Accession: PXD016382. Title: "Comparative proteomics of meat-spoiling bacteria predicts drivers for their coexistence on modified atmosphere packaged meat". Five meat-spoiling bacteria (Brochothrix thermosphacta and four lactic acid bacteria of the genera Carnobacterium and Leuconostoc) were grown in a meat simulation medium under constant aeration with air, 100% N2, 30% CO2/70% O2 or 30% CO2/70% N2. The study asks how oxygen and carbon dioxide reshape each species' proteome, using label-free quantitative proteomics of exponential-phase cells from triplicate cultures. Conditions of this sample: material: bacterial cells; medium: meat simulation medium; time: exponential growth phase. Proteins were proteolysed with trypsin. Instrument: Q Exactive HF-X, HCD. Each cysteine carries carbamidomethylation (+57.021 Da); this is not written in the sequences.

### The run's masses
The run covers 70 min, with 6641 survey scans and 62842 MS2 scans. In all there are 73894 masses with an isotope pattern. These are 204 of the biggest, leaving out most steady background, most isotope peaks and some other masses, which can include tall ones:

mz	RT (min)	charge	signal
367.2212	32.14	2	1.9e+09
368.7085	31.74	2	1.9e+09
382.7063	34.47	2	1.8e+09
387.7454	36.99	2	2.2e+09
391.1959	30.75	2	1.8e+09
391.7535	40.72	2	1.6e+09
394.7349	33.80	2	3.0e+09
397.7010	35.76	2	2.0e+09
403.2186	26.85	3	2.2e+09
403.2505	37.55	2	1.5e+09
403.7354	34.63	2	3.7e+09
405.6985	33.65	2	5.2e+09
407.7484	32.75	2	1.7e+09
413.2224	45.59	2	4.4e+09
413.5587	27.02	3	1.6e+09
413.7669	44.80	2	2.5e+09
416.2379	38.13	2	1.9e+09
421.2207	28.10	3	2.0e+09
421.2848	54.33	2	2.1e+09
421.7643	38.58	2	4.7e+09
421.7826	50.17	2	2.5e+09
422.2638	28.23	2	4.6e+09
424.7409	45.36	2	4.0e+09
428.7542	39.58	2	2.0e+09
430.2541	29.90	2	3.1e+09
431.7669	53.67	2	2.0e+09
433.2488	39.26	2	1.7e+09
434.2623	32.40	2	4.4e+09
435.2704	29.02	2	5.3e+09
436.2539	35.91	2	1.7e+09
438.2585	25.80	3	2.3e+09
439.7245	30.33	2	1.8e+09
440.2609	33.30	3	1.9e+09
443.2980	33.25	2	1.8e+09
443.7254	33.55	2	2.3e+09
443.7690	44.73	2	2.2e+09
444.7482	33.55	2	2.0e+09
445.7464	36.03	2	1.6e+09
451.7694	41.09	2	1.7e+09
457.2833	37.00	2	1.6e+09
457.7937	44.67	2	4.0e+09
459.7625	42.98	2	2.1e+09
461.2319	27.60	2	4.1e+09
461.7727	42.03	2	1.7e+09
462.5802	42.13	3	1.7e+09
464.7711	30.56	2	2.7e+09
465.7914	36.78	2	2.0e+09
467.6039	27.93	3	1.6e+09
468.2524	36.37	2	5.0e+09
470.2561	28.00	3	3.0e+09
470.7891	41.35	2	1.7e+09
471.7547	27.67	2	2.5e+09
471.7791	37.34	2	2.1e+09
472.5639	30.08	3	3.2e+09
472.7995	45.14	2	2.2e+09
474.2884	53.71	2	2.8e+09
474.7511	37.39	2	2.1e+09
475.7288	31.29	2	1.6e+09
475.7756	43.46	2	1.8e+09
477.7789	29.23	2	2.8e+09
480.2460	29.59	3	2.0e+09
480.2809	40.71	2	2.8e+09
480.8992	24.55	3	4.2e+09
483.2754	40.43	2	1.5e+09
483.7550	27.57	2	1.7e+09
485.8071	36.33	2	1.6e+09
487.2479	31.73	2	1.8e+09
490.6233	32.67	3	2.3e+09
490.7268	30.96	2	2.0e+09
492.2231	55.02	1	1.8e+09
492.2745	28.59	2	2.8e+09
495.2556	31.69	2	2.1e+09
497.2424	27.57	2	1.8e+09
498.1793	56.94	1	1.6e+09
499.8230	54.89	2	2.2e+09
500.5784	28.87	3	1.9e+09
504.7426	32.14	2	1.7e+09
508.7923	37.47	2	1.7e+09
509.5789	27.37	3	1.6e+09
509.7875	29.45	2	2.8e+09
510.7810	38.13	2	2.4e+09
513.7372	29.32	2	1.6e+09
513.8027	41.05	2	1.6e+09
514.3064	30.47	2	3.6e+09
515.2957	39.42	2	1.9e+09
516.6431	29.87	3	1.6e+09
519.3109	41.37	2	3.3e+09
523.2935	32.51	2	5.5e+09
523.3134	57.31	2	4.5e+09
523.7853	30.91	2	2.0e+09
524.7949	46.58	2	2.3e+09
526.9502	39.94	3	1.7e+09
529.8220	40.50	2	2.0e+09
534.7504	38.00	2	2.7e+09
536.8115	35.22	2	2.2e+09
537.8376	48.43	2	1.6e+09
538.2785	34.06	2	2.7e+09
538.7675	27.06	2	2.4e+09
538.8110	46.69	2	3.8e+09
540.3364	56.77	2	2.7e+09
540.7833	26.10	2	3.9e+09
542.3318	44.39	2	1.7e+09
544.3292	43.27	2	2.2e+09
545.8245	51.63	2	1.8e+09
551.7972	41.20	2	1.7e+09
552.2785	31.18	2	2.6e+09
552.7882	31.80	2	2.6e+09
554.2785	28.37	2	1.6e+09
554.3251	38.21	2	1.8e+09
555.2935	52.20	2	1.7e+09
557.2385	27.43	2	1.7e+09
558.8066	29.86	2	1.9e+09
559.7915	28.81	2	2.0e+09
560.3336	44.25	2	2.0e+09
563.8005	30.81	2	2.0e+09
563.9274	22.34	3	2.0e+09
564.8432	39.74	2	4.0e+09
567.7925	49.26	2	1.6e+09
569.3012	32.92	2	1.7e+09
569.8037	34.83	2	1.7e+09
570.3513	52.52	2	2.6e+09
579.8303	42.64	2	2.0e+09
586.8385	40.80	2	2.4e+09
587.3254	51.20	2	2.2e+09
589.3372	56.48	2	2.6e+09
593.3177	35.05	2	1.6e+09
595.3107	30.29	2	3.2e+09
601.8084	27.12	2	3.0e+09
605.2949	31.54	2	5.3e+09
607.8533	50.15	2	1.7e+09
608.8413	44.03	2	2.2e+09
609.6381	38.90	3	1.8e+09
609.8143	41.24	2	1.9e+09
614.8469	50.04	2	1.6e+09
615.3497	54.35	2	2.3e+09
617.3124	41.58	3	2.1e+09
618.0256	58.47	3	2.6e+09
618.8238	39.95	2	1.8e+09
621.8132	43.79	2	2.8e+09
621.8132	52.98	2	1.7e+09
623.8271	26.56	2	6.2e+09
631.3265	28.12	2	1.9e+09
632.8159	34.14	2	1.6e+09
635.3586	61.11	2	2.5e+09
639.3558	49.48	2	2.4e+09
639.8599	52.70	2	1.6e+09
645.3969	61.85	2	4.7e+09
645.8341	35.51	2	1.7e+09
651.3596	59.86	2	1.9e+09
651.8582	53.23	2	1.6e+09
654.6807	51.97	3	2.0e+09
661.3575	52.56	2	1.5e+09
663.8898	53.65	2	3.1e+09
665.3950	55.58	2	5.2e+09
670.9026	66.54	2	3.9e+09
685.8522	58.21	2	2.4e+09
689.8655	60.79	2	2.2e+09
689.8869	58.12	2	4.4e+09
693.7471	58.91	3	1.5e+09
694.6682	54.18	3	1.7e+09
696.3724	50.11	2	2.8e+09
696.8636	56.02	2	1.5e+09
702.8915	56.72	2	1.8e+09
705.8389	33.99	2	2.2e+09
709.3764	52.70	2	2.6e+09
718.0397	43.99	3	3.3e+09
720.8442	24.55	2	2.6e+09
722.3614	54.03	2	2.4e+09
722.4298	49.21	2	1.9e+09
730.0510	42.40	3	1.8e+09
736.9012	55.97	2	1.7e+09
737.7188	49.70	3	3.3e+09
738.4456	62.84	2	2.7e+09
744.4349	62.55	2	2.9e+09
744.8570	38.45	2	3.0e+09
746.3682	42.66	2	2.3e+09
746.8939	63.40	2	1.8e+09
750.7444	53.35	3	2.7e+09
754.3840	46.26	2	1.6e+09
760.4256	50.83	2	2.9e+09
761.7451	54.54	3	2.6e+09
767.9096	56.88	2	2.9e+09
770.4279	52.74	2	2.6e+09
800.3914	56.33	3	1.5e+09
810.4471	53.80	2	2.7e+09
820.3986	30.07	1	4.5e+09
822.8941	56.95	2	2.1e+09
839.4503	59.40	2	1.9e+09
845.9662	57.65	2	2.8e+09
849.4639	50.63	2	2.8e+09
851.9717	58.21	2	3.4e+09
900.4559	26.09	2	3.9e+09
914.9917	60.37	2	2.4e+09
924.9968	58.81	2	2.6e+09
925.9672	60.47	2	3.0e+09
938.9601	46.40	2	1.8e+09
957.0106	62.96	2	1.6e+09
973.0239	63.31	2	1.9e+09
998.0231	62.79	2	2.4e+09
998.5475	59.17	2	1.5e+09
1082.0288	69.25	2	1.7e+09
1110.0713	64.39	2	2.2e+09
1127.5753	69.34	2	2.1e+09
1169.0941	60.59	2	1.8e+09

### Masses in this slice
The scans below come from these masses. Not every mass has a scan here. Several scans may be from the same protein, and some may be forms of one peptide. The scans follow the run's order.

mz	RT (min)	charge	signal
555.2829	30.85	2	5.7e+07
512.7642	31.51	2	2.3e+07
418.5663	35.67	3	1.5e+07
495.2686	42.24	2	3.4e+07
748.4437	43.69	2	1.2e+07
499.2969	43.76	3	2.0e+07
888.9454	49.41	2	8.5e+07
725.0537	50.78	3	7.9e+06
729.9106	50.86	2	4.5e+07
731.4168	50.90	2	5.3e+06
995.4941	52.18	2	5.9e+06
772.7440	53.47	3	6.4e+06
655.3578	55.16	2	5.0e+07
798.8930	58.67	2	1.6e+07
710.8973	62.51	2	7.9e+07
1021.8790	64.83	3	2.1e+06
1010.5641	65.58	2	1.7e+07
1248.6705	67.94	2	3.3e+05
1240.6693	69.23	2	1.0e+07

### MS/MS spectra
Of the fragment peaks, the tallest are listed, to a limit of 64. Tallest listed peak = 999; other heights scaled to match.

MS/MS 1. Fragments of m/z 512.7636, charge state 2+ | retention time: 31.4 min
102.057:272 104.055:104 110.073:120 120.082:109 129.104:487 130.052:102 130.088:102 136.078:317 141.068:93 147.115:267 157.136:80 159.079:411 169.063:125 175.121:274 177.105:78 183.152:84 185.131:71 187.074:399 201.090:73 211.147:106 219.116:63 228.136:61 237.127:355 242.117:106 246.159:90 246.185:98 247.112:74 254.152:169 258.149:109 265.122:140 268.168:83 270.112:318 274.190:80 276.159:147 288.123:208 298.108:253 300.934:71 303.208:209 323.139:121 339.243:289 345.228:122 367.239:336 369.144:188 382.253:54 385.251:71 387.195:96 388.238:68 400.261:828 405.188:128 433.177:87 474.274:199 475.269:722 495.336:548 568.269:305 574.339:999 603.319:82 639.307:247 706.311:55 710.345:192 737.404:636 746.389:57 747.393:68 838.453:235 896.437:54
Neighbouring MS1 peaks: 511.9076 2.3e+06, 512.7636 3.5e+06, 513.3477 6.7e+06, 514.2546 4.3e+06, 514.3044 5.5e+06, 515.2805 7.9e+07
Candidates, best first: {"DATYVSNVR": "99%"}
Explained peaks: Y immonium (136.078), a2 (159.079), b2-H2O (169.063), y1 (175.121), b2 (187.074), b3-H2O (270.112), y2 (274.190), b3 (288.123), y3 (388.238), b4-H2O (433.177), y4 (475.269), y5 (574.339), y6 (737.404), y7 (838.453)

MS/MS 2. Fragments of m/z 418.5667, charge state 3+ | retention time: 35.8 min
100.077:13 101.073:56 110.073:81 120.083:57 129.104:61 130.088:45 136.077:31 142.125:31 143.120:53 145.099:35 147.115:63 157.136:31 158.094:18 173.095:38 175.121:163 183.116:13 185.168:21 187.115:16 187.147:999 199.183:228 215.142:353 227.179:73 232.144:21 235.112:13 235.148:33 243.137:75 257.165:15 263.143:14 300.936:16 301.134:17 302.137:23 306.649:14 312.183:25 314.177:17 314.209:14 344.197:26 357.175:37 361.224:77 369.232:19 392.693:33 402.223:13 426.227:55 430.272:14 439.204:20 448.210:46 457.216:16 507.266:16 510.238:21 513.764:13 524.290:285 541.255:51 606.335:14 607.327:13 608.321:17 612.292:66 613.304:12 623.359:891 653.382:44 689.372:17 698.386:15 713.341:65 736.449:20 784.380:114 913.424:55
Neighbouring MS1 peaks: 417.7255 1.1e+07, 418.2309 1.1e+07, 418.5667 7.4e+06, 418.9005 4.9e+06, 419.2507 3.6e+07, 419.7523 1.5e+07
Candidates, best first: {"LLIEATADNHR isolated at M+1": "99%"}
Explained peaks: H immonium (110.073), y1-NH3 (158.094), y1 (175.121), a2 (199.183), b2 (227.179), internal EAT (302.137), y5++ (306.649), y2 (312.183), internal IEA (314.177), y6++ (357.175), y7++ (392.693), y3 (426.227), y8-H2O++ (448.210), y8++ (457.216), y9++ (513.764), y4 (541.255), y5 (612.292), y6 (713.341), y7 (784.380), y8 (913.424)

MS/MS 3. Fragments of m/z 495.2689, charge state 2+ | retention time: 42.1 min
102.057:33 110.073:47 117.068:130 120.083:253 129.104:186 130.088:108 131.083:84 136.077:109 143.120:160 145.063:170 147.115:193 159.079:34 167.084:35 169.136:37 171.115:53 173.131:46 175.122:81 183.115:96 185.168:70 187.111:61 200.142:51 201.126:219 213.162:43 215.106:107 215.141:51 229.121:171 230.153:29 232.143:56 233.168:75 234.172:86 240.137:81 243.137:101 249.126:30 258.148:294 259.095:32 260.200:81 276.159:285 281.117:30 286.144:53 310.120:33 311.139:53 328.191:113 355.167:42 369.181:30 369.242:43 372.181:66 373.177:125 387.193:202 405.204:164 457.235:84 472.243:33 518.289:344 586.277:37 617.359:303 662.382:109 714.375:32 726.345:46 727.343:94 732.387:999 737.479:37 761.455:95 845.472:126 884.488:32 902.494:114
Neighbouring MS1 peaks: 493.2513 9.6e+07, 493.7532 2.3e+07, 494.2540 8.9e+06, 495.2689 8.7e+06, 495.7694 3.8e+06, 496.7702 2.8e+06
Candidates, best first: {"SGIDVLEEK": "99%"}
Explained peaks: E immonium (102.057), a2 (117.068), y1-H2O (129.104), y1-NH3 (130.088), internal GI-CO (143.120), b2 (145.063), y1 (147.115), internal GI (171.115), internal VL-CO (185.168), internal DV-CO (187.111), internal ID-CO (201.126), internal VL (213.162), internal DV (215.106), internal LE-CO (215.141), internal ID (229.121), a3 (230.153), b3-H2O (240.137), internal LE (243.137), b3 (258.148), internal EE (259.095), y2 (276.159), internal GID (286.144), internal IDV (328.191), b4-H2O (355.167), internal LEE (372.181), b4 (373.177), y3-H2O (387.193), y3 (405.204), internal DVLE (457.235), b5 (472.243), y4 (518.289), y5 (617.359), b7 (714.375), y6 (732.387), y7 (845.472), y8-H2O (884.488), y8 (902.494)

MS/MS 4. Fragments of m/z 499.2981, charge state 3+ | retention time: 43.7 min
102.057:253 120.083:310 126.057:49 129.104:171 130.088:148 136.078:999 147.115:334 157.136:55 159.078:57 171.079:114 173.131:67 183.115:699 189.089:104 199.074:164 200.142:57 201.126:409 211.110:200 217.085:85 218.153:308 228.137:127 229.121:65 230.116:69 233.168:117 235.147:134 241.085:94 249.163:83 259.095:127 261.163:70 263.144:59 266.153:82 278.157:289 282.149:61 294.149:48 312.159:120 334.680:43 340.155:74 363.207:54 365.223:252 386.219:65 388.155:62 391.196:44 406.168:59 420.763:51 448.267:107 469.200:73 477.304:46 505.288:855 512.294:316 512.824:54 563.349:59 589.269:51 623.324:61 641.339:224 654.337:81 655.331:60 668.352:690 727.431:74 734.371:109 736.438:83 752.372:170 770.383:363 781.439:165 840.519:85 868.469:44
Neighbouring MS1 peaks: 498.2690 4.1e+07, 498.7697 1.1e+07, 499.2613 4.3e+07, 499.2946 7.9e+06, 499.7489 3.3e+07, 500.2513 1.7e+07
Candidates, best first: {"EGLATAIIGRPNVGK": "90%"}
Explained peaks: a1 (102.057), y1-H2O (129.104), y1-NH3 (130.088), y1 (147.115), a2 (159.078), b3-H2O (282.149), y8++ (420.763), y9++ (477.304), y10++ (512.824), y11++ (563.349), y7 (727.431), y8 (840.519)
Looks chimeric with: ESLYGGIMK/2 at m/z 499.26, with b2 (217.085), y2 (278.157), y4 (448.267), y5 (505.288), y6 (668.352), y7 (781.439), y8 (868.469)

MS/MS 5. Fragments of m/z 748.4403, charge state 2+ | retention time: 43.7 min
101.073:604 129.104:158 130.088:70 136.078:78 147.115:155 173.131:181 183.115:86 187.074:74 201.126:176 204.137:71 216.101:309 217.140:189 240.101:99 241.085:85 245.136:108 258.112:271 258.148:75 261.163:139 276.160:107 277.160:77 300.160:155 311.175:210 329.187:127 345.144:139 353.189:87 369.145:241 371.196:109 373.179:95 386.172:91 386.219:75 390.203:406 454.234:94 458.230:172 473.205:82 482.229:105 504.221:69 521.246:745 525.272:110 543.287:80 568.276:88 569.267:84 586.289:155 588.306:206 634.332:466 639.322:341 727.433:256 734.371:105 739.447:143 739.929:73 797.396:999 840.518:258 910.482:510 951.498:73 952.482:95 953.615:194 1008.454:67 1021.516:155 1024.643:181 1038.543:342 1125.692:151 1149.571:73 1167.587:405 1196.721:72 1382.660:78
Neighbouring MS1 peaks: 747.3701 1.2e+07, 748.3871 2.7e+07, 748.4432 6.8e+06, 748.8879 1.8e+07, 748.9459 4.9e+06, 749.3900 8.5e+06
The same neutral mass as scan 4, in a different charge state and at about the same time. Shared peaks include that scan's y1, y7 and y8.
Candidates, best first: {"EGLATAIIGRPNVGK": "99%"}
Explained peaks: y1-H2O (129.104), y1-NH3 (130.088), y1 (147.115), b2 (187.074), y2 (204.137), b3 (300.160), b4-H2O (353.189), b4 (371.196), b5-H2O (454.234), b6-H2O (525.272), b6 (543.287), y7 (727.433), prec-H2O++ (739.447), prec-NH3++ (739.929), y8 (840.518), y10 (1024.643), y11 (1125.692), y12 (1196.721)
Looks chimeric with: LSQEQIYIMNEK/2 at m/z 748.39, with b2 (201.126), y2 (276.160), b3 (329.187), y3 (390.203), b4 (458.230), y4 (521.246), b5 (586.289), y5 (634.332), y6 (797.396), y7 (910.482), y8 (1038.543), y9 (1167.587)

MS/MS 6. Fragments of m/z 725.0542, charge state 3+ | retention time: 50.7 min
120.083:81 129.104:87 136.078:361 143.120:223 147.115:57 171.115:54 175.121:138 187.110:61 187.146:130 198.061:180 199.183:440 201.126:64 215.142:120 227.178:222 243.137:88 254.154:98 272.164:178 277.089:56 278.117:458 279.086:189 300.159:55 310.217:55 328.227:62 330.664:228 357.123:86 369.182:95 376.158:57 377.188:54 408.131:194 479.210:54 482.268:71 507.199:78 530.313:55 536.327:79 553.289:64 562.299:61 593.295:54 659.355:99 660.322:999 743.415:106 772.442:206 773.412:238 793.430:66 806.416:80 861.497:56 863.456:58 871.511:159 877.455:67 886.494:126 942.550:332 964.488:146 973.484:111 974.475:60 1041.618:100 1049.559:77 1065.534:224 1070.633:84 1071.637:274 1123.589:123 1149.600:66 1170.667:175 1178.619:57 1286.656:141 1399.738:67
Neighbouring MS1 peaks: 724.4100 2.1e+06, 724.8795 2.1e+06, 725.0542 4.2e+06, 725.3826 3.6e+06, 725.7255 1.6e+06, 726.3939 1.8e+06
Candidates, best first: {"LLTISNHTNEYIIPQMER isolated at M+1": "90%"}
Explained peaks: Y immonium (136.078), y1 (175.121), internal LT-CO (187.146), a2 (199.183), internal IS (201.126), internal LT (215.142), b2 (227.178), b3-H2O (310.217), b3 (328.227), y5++ (330.664), b10-H2O++ (553.289), b10++ (562.299), y5 (660.322), y6 (773.412), y7 (886.494), y16-H2O++ (964.488), y16++ (973.484), y8 (1049.559), b10 (1123.589), b11 (1286.656), b12 (1399.738)

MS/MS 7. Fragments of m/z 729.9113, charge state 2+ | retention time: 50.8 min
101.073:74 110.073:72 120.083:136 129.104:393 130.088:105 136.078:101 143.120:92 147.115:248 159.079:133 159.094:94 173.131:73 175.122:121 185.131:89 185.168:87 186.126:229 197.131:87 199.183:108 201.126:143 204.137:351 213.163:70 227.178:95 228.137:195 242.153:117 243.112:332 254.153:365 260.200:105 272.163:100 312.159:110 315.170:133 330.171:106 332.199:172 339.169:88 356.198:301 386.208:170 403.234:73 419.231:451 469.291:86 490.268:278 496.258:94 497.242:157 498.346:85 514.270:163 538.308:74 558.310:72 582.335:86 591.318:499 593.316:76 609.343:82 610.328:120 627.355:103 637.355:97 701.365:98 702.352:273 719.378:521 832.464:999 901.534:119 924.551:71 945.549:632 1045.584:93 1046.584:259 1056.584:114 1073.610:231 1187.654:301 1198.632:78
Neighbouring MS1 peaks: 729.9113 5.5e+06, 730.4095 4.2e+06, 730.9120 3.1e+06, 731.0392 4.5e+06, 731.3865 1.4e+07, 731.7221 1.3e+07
Candidates, best first: {"ASINQLLQTASQGK": "99%"}
Explained peaks: Q immonium (101.073), y1-H2O (129.104), y1-NH3 (130.088), y1 (147.115), b2 (159.079), internal SI-CO (173.131), y2-H2O (186.126), internal LL-CO (199.183), internal SI (201.126), y2 (204.137), internal LL (227.178), internal IN (228.137), internal QL (242.153), internal NQ (243.112), b3-H2O (254.153), b3 (272.163), y3-NH3 (315.170), y3 (332.199), internal INQ (356.198), b4 (386.208), y4 (419.231), y5 (490.268), b5-H2O (496.258), b5-NH3 (497.242), b5 (514.270), y6 (591.318), b6-H2O (609.343), b6-NH3 (610.328), b6 (627.355), y7-H2O (701.365), y7-NH3 (702.352), y7 (719.378), y8 (832.464), y9 (945.549), y10-NH3 (1056.584), y10 (1073.610), y11 (1187.654)

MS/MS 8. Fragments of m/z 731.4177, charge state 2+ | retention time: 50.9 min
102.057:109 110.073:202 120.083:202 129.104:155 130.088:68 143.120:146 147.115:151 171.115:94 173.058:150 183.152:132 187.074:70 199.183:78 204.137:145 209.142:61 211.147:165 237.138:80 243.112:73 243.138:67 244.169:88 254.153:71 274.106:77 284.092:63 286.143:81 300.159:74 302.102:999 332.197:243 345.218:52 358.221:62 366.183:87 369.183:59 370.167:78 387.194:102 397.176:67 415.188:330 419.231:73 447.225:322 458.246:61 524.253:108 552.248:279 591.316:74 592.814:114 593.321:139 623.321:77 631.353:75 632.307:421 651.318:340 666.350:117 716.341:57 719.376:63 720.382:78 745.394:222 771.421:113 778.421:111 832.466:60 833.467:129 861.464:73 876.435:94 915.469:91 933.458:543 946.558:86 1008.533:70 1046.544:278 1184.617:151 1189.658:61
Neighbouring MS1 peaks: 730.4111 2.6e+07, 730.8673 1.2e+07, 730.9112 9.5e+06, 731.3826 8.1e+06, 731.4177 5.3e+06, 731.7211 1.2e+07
Candidates, best first: {"ASINQLLQTASQGK isolated at M+3": "75%", "ASIN[Deamidated]QLLQTASQGK isolated at M+2": "15%"}
A deamidated peptide is hard to tell from a heavier isotope of the unmodified one.
Explained peaks under the best match: y1-H2O (129.104), y1-NH3 (130.088), y1 (147.115), y2 (204.137), a3 (244.169), b3-H2O (254.153), y3 (332.197), b4-NH3 (369.183), y4 (419.231), y6 (591.316), y7 (719.376), y7 iso1 (720.382), y8 (832.466), y8 iso1 (833.467)

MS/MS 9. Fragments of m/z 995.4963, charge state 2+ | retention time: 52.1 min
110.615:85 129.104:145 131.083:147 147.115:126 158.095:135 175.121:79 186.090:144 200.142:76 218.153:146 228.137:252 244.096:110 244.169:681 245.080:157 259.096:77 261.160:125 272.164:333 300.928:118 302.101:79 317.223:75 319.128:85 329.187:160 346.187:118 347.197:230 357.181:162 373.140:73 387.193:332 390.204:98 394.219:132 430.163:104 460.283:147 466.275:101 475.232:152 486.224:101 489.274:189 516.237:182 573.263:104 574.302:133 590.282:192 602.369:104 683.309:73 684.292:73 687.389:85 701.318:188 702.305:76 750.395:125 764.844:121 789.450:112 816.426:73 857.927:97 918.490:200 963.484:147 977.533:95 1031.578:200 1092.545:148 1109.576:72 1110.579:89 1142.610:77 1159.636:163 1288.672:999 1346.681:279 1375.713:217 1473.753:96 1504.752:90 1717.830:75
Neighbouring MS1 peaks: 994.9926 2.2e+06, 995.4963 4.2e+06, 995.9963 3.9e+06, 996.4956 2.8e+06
Candidates, best first: {"LNEEESEQLEDTLIEAK": "99%"}
Explained peaks: y1-H2O (129.104), y1 (147.115), a2 (200.142), y2 (218.153), b2 (228.137), a3 (329.187), y3 (347.197), b3 (357.181), internal NEE (373.140), y4 (460.283), b4 (486.224), b6-H2O (684.292), b6 (702.305), y7 (789.450), y8 (918.490), y9 (1031.578), y10-NH3 (1142.610), y10 (1159.636), y11 (1288.672), y12 (1375.713), y13 (1504.752)

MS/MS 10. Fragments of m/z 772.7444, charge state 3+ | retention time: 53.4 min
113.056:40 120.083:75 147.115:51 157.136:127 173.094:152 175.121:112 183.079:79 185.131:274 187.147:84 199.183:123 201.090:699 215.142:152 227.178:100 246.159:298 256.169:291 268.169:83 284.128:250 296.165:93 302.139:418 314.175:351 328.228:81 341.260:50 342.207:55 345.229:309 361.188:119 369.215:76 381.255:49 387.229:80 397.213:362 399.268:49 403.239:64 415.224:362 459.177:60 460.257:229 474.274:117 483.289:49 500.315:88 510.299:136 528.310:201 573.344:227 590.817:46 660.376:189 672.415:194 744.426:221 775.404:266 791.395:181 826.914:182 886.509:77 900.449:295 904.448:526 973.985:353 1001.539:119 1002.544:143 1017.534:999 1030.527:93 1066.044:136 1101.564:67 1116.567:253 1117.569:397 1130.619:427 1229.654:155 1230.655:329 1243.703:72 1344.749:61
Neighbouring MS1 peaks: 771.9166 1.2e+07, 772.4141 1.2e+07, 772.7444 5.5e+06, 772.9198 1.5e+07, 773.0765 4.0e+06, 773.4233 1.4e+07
Candidates, best first: {"IAALFFAGATGDRDATYVSNVR isolated at M+1": "90%"}
Explained peaks: F immonium (120.083), a2 (157.136), y1 (175.121), b2 (185.131), b3 (256.169), internal AALF (403.239), y10++ (590.817), y15++ (791.395), y16++ (826.914), y17++ (900.449), y18++ (973.985), y19++ (1030.527), y20++ (1066.044), y21++ (1101.564)

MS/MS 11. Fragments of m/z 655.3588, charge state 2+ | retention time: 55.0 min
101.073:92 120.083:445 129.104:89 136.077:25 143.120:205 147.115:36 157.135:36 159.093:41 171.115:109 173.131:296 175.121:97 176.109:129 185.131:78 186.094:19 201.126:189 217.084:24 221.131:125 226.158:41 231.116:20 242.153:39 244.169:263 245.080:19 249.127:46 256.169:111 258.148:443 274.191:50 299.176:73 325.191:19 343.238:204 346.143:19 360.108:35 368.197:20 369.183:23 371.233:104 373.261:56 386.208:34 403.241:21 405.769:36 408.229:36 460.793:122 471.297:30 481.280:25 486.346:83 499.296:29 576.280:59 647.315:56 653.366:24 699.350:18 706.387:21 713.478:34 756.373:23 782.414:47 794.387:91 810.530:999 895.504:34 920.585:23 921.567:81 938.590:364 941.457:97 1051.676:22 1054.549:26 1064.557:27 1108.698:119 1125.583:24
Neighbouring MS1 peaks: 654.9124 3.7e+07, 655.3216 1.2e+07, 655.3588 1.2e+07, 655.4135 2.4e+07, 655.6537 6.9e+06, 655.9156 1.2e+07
Candidates, best first: {"IAALFFAGATGDR": "99%"}
Explained peaks: F immonium (120.083), a2 (157.135), y1 (175.121), b2 (185.131), b3 (256.169), y6 (576.280), y7 (647.315), y8 (794.387), y9 (941.457), y10 (1054.549), y11 (1125.583)
Looks chimeric with: SLGIQPNILVVR/2 at m/z 654.91, with b2 (201.126), b3 (258.148), y2 (274.191), b4 (371.233), y3 (373.261), y4 (486.346), b5 (499.296), y6 (713.478), y7 (810.530), y8 (938.590), y9 (1051.676), y10 (1108.698)

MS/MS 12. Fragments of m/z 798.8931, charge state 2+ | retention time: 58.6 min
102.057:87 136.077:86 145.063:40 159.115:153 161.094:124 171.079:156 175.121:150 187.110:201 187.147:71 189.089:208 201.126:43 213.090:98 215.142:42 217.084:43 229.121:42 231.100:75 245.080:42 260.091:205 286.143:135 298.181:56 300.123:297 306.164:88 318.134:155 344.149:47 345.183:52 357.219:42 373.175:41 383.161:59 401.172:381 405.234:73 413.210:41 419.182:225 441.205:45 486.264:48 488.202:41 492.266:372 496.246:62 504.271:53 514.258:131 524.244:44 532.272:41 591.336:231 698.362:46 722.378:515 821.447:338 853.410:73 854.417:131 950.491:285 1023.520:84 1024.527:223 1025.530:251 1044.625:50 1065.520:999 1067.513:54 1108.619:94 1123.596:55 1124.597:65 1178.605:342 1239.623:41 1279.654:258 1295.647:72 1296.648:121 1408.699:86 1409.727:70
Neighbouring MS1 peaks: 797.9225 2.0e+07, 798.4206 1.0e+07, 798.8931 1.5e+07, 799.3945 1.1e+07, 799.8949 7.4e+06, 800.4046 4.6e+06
Candidates, best first: {"TSETIDEVMVSVMR": "99%"}
Explained peaks: E immonium (102.057), internal VS-CO (159.115), a2 (161.094), b2-H2O (171.079), y1 (175.121), internal VS (187.110), internal TI-CO (187.147), b2 (189.089), internal ID-CO (201.126), internal ET-H2O (213.090), internal TI (215.142), internal SE (217.084), internal ID (229.121), internal ET (231.100), internal DE (245.080), b3-H2O (300.123), y2 (306.164), b3 (318.134), internal DEV (344.149), b4-H2O (401.172), y3 (405.234), b4 (419.182), y4 (492.266), a5 (504.271), b5-H2O (514.258), b5 (532.272), y5 (591.336), y6 (722.378), y7 (821.447), y8 (950.491), y9 (1065.520), y10 (1178.605), y11 (1279.654), y12 (1408.699)
Looks chimeric with: SGDIDPSLIAYLM[Oxidation]GK/2 at m/z 798.41, with b2 (145.063), b3 (260.091), b4 (373.175), b5 (488.202), y6 (698.362), y10 (1108.619)

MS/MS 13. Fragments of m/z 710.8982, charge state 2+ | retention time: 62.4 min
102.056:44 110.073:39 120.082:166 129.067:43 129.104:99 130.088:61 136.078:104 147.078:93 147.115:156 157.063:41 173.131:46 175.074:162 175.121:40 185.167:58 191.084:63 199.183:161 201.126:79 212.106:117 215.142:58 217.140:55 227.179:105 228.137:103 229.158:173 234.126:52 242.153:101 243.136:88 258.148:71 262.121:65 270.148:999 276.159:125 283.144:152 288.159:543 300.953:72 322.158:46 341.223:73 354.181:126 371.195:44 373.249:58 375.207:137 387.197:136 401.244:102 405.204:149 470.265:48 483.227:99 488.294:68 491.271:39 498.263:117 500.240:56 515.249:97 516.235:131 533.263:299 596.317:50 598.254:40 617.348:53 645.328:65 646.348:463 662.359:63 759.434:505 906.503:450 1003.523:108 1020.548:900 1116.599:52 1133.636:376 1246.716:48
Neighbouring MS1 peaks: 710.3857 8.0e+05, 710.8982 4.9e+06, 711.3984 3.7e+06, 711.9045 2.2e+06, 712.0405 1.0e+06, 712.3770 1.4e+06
Candidates, best first: {"SSLLNFLLQEEK": "99%"}
Explained peaks: E immonium (102.056), F immonium (120.082), y1-H2O (129.104), y1-NH3 (130.088), a2 (147.078), y1 (147.115), b2-H2O (157.063), internal SL-CO (173.131), b2 (175.074), internal LL-CO (199.183), internal SL (201.126), internal LL (227.179), internal LN (228.137), internal NF-CO (234.126), internal LQ (242.153), y2-H2O (258.148), internal NF (262.121), b3-H2O (270.148), y2 (276.159), b3 (288.159), internal LLN (341.223), internal LQE (371.195), a4 (373.249), internal LNF (375.207), y3-H2O (387.197), b4 (401.244), y3 (405.204), internal LLNF (488.294), b5-NH3 (498.263), internal LQEE (500.240), y4-H2O (515.249), y4-NH3 (516.235), y4 (533.263), b6-NH3 (645.328), y5 (646.348), b6 (662.359), y6 (759.434), y7 (906.503), y8-NH3 (1003.523), y8 (1020.548), y9-NH3 (1116.599), y9 (1133.636), y10 (1246.716)

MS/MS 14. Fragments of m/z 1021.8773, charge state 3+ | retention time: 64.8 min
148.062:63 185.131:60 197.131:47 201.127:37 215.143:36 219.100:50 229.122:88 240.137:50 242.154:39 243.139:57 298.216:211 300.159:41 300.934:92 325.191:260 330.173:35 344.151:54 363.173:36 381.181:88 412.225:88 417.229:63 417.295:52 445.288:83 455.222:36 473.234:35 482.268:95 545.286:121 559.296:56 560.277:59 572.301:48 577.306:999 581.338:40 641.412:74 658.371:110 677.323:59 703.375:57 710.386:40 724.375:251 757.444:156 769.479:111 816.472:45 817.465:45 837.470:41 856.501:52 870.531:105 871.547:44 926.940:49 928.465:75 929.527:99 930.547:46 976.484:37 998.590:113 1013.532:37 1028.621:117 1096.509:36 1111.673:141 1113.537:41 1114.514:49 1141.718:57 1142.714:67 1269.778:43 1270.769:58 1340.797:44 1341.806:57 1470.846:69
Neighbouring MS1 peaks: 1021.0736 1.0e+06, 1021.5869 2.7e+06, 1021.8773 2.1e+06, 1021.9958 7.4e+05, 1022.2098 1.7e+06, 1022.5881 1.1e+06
Candidates, best first: {"EDVVEINCHGGITSVNQVLQIVLQNGAR isolated at M+1": "60%", "EDVVEINCHGGITSVNQVLQLVLQNGAR isolated at M+1": "30%"}
Leucine and isoleucine cannot be told apart here.
Explained peaks under the best match: b3 (344.151), y4 (417.229), y5 (545.286), y6 (658.371), y7 (757.444), y8 (870.531), b17++ (926.940), b18++ (976.484), y9 (998.590), y10 (1111.673)

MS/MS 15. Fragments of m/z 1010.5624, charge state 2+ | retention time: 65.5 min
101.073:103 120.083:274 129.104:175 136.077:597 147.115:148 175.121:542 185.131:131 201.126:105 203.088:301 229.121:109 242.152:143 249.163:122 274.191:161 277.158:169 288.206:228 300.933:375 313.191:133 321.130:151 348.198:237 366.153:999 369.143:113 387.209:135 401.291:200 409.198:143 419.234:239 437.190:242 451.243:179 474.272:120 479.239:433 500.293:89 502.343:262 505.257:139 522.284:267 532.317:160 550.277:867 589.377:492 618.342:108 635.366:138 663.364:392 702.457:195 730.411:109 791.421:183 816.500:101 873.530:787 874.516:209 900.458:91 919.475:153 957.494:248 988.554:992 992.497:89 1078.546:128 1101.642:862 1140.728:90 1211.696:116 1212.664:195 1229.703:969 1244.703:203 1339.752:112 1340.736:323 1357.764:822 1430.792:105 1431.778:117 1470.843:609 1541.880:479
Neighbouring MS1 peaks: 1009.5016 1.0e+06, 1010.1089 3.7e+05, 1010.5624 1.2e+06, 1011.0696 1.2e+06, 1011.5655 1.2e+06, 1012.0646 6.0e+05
Candidates, best first: {"AMYLALQQLDGNLSTLIR": "99%"}
Explained peaks: Q immonium (101.073), Y immonium (136.077), y1 (175.121), internal LA (185.131), internal LS (201.126), b2 (203.088), internal LD (229.121), internal LQ (242.152), internal YL-CO (249.163), internal YL (277.158), y2 (288.206), internal ALQ (313.191), internal YLA (348.198), b3 (366.153), y3 (401.291), a4 (451.243), b4 (479.239), y4 (502.343), a5 (522.284), b5 (550.277), y5 (589.377), a6 (635.366), b6 (663.364), y6 (702.457), b7 (791.421), y7 (816.500), y8 (873.530), b8 (919.475), y9 (988.554), y10 (1101.642), y11-H2O (1211.696), y11-NH3 (1212.664), y11 (1229.703), y12-H2O (1339.752), y12-NH3 (1340.736), y12 (1357.764), y13 (1470.843), y14 (1541.880)

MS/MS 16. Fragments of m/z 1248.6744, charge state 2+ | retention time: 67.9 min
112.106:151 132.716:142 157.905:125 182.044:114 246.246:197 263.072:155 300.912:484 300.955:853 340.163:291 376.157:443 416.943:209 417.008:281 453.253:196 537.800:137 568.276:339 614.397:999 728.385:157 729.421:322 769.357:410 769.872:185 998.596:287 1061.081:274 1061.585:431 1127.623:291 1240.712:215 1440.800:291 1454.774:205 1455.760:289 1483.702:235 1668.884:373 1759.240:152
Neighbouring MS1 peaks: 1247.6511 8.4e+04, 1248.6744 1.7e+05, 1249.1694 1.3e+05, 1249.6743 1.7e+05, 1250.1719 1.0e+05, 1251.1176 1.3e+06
Candidates, best first: {"M[Oxidation]DLPNQLDLAELEGLVDPASIVK": "90%"}
Explained peaks: b2 (263.072), internal PNQ (340.163), b3 (376.157), internal PNQLD (568.276), y6 (614.397), y7 (729.421), y10 (998.596), y20++ (1061.081), y20++ iso1 (1061.585), y11 (1127.623), y12 (1240.712), y14 (1440.800), y16 (1668.884)

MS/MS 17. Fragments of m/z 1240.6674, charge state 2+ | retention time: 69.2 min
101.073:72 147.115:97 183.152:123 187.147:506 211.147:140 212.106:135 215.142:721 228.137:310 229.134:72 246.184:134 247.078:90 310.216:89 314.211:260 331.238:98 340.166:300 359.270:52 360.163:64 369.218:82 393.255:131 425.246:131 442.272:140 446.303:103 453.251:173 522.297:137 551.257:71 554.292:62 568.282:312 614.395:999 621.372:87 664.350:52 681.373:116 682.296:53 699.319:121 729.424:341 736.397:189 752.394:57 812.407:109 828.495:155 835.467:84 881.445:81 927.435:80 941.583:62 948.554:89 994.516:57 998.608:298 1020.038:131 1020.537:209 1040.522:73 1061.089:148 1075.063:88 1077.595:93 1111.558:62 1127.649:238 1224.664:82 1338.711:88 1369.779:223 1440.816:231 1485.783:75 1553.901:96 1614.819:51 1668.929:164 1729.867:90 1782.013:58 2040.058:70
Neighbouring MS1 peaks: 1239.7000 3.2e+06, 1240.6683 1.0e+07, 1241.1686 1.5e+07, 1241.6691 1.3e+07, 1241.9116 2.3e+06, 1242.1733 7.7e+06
Relative to scan 16, this peptide measures about 16.01 Da lighter. Shared peaks include that scan's y6, y7, y10, y11, y14 and y20++.
Candidates, best first: {"MDLPNQLDLAELEGLVDPASIVK": "99%"}
Explained peaks: Q immonium (101.073), y1 (147.115), internal LP-CO (183.152), internal LP (211.147), internal PN (212.106), y2 (246.184), b2 (247.078), internal PNQ (340.166), y3 (359.270), b3 (360.163), internal PASI (369.218), internal LVDP (425.246), y4 (446.303), internal LPNQ (453.251), internal PNQLD (568.282), y6 (614.395), b6-NH3 (682.296), b6 (699.319), y7 (729.424), b7 (812.407), y8 (828.495), b8 (927.435), y9 (941.583), y10 (998.608), b9 (1040.522), y20++ (1061.089), b10 (1111.558), y11 (1127.649), y13 (1369.779), y14 (1440.816), y15 (1553.901), y16 (1668.929), y17 (1782.013)

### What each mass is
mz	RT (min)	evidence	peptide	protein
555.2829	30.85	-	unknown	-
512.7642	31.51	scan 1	DATYVSNVR	mnmE
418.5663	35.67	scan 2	LLIEATADNHR isolated at M+1	mnmE
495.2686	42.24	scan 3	SGIDVLEEK	mnmE
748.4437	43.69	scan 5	EGLATAIIGRPNVGK	mnmE
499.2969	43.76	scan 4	EGLATAIIGRPNVGK	mnmE
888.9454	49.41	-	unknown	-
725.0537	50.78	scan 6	LLTISNHTNEYIIPQMER isolated at M+1	Magnesium transporter CorA family protein (A0AAW9K849)
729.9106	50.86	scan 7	ASINQLLQTASQGK	mnmE
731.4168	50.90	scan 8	ASINQLLQTASQGK isolated at M+3 (uncertain)	mnmE
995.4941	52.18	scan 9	LNEEESEQLEDTLIEAK	Magnesium transporter CorA family protein (A0AAW9K849)
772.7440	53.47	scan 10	IAALFFAGATGDRDATYVSNVR isolated at M+1	mnmE
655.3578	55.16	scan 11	IAALFFAGATGDR	mnmE
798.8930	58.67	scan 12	TSETIDEVMVSVMR	mnmE
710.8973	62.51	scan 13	SSLLNFLLQEEK	mnmE
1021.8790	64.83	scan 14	EDVVEINCHGGITSVNQVLQIVLQNGAR isolated at M+1 (I or L uncertain)	mnmE
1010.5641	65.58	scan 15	AMYLALQQLDGNLSTLIR	mnmE
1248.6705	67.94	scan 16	M[Oxidation]DLPNQLDLAELEGLVDPASIVK	mnmE
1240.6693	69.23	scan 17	MDLPNQLDLAELEGLVDPASIVK	mnmE

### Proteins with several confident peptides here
- Scans 1, 2, 3, 4, 5, 7, 8, 10, 11, 12, 13, 14, 15, 16 and 17: 12 peptides of tRNA modification GTPase MnmE (mnmE, A0AAW9K8V3). These scans cover residues 63-76, 84-111, 147-164, 206-219, 223-249, 323-333, 340-362 and 369-399 of its 462 residues.
- Scans 6 and 9: 2 peptides of Magnesium transporter CorA family protein (RAK27_12255, A0AAW9K849). These scans cover residues 90-107 and 195-211 of its 301 residues.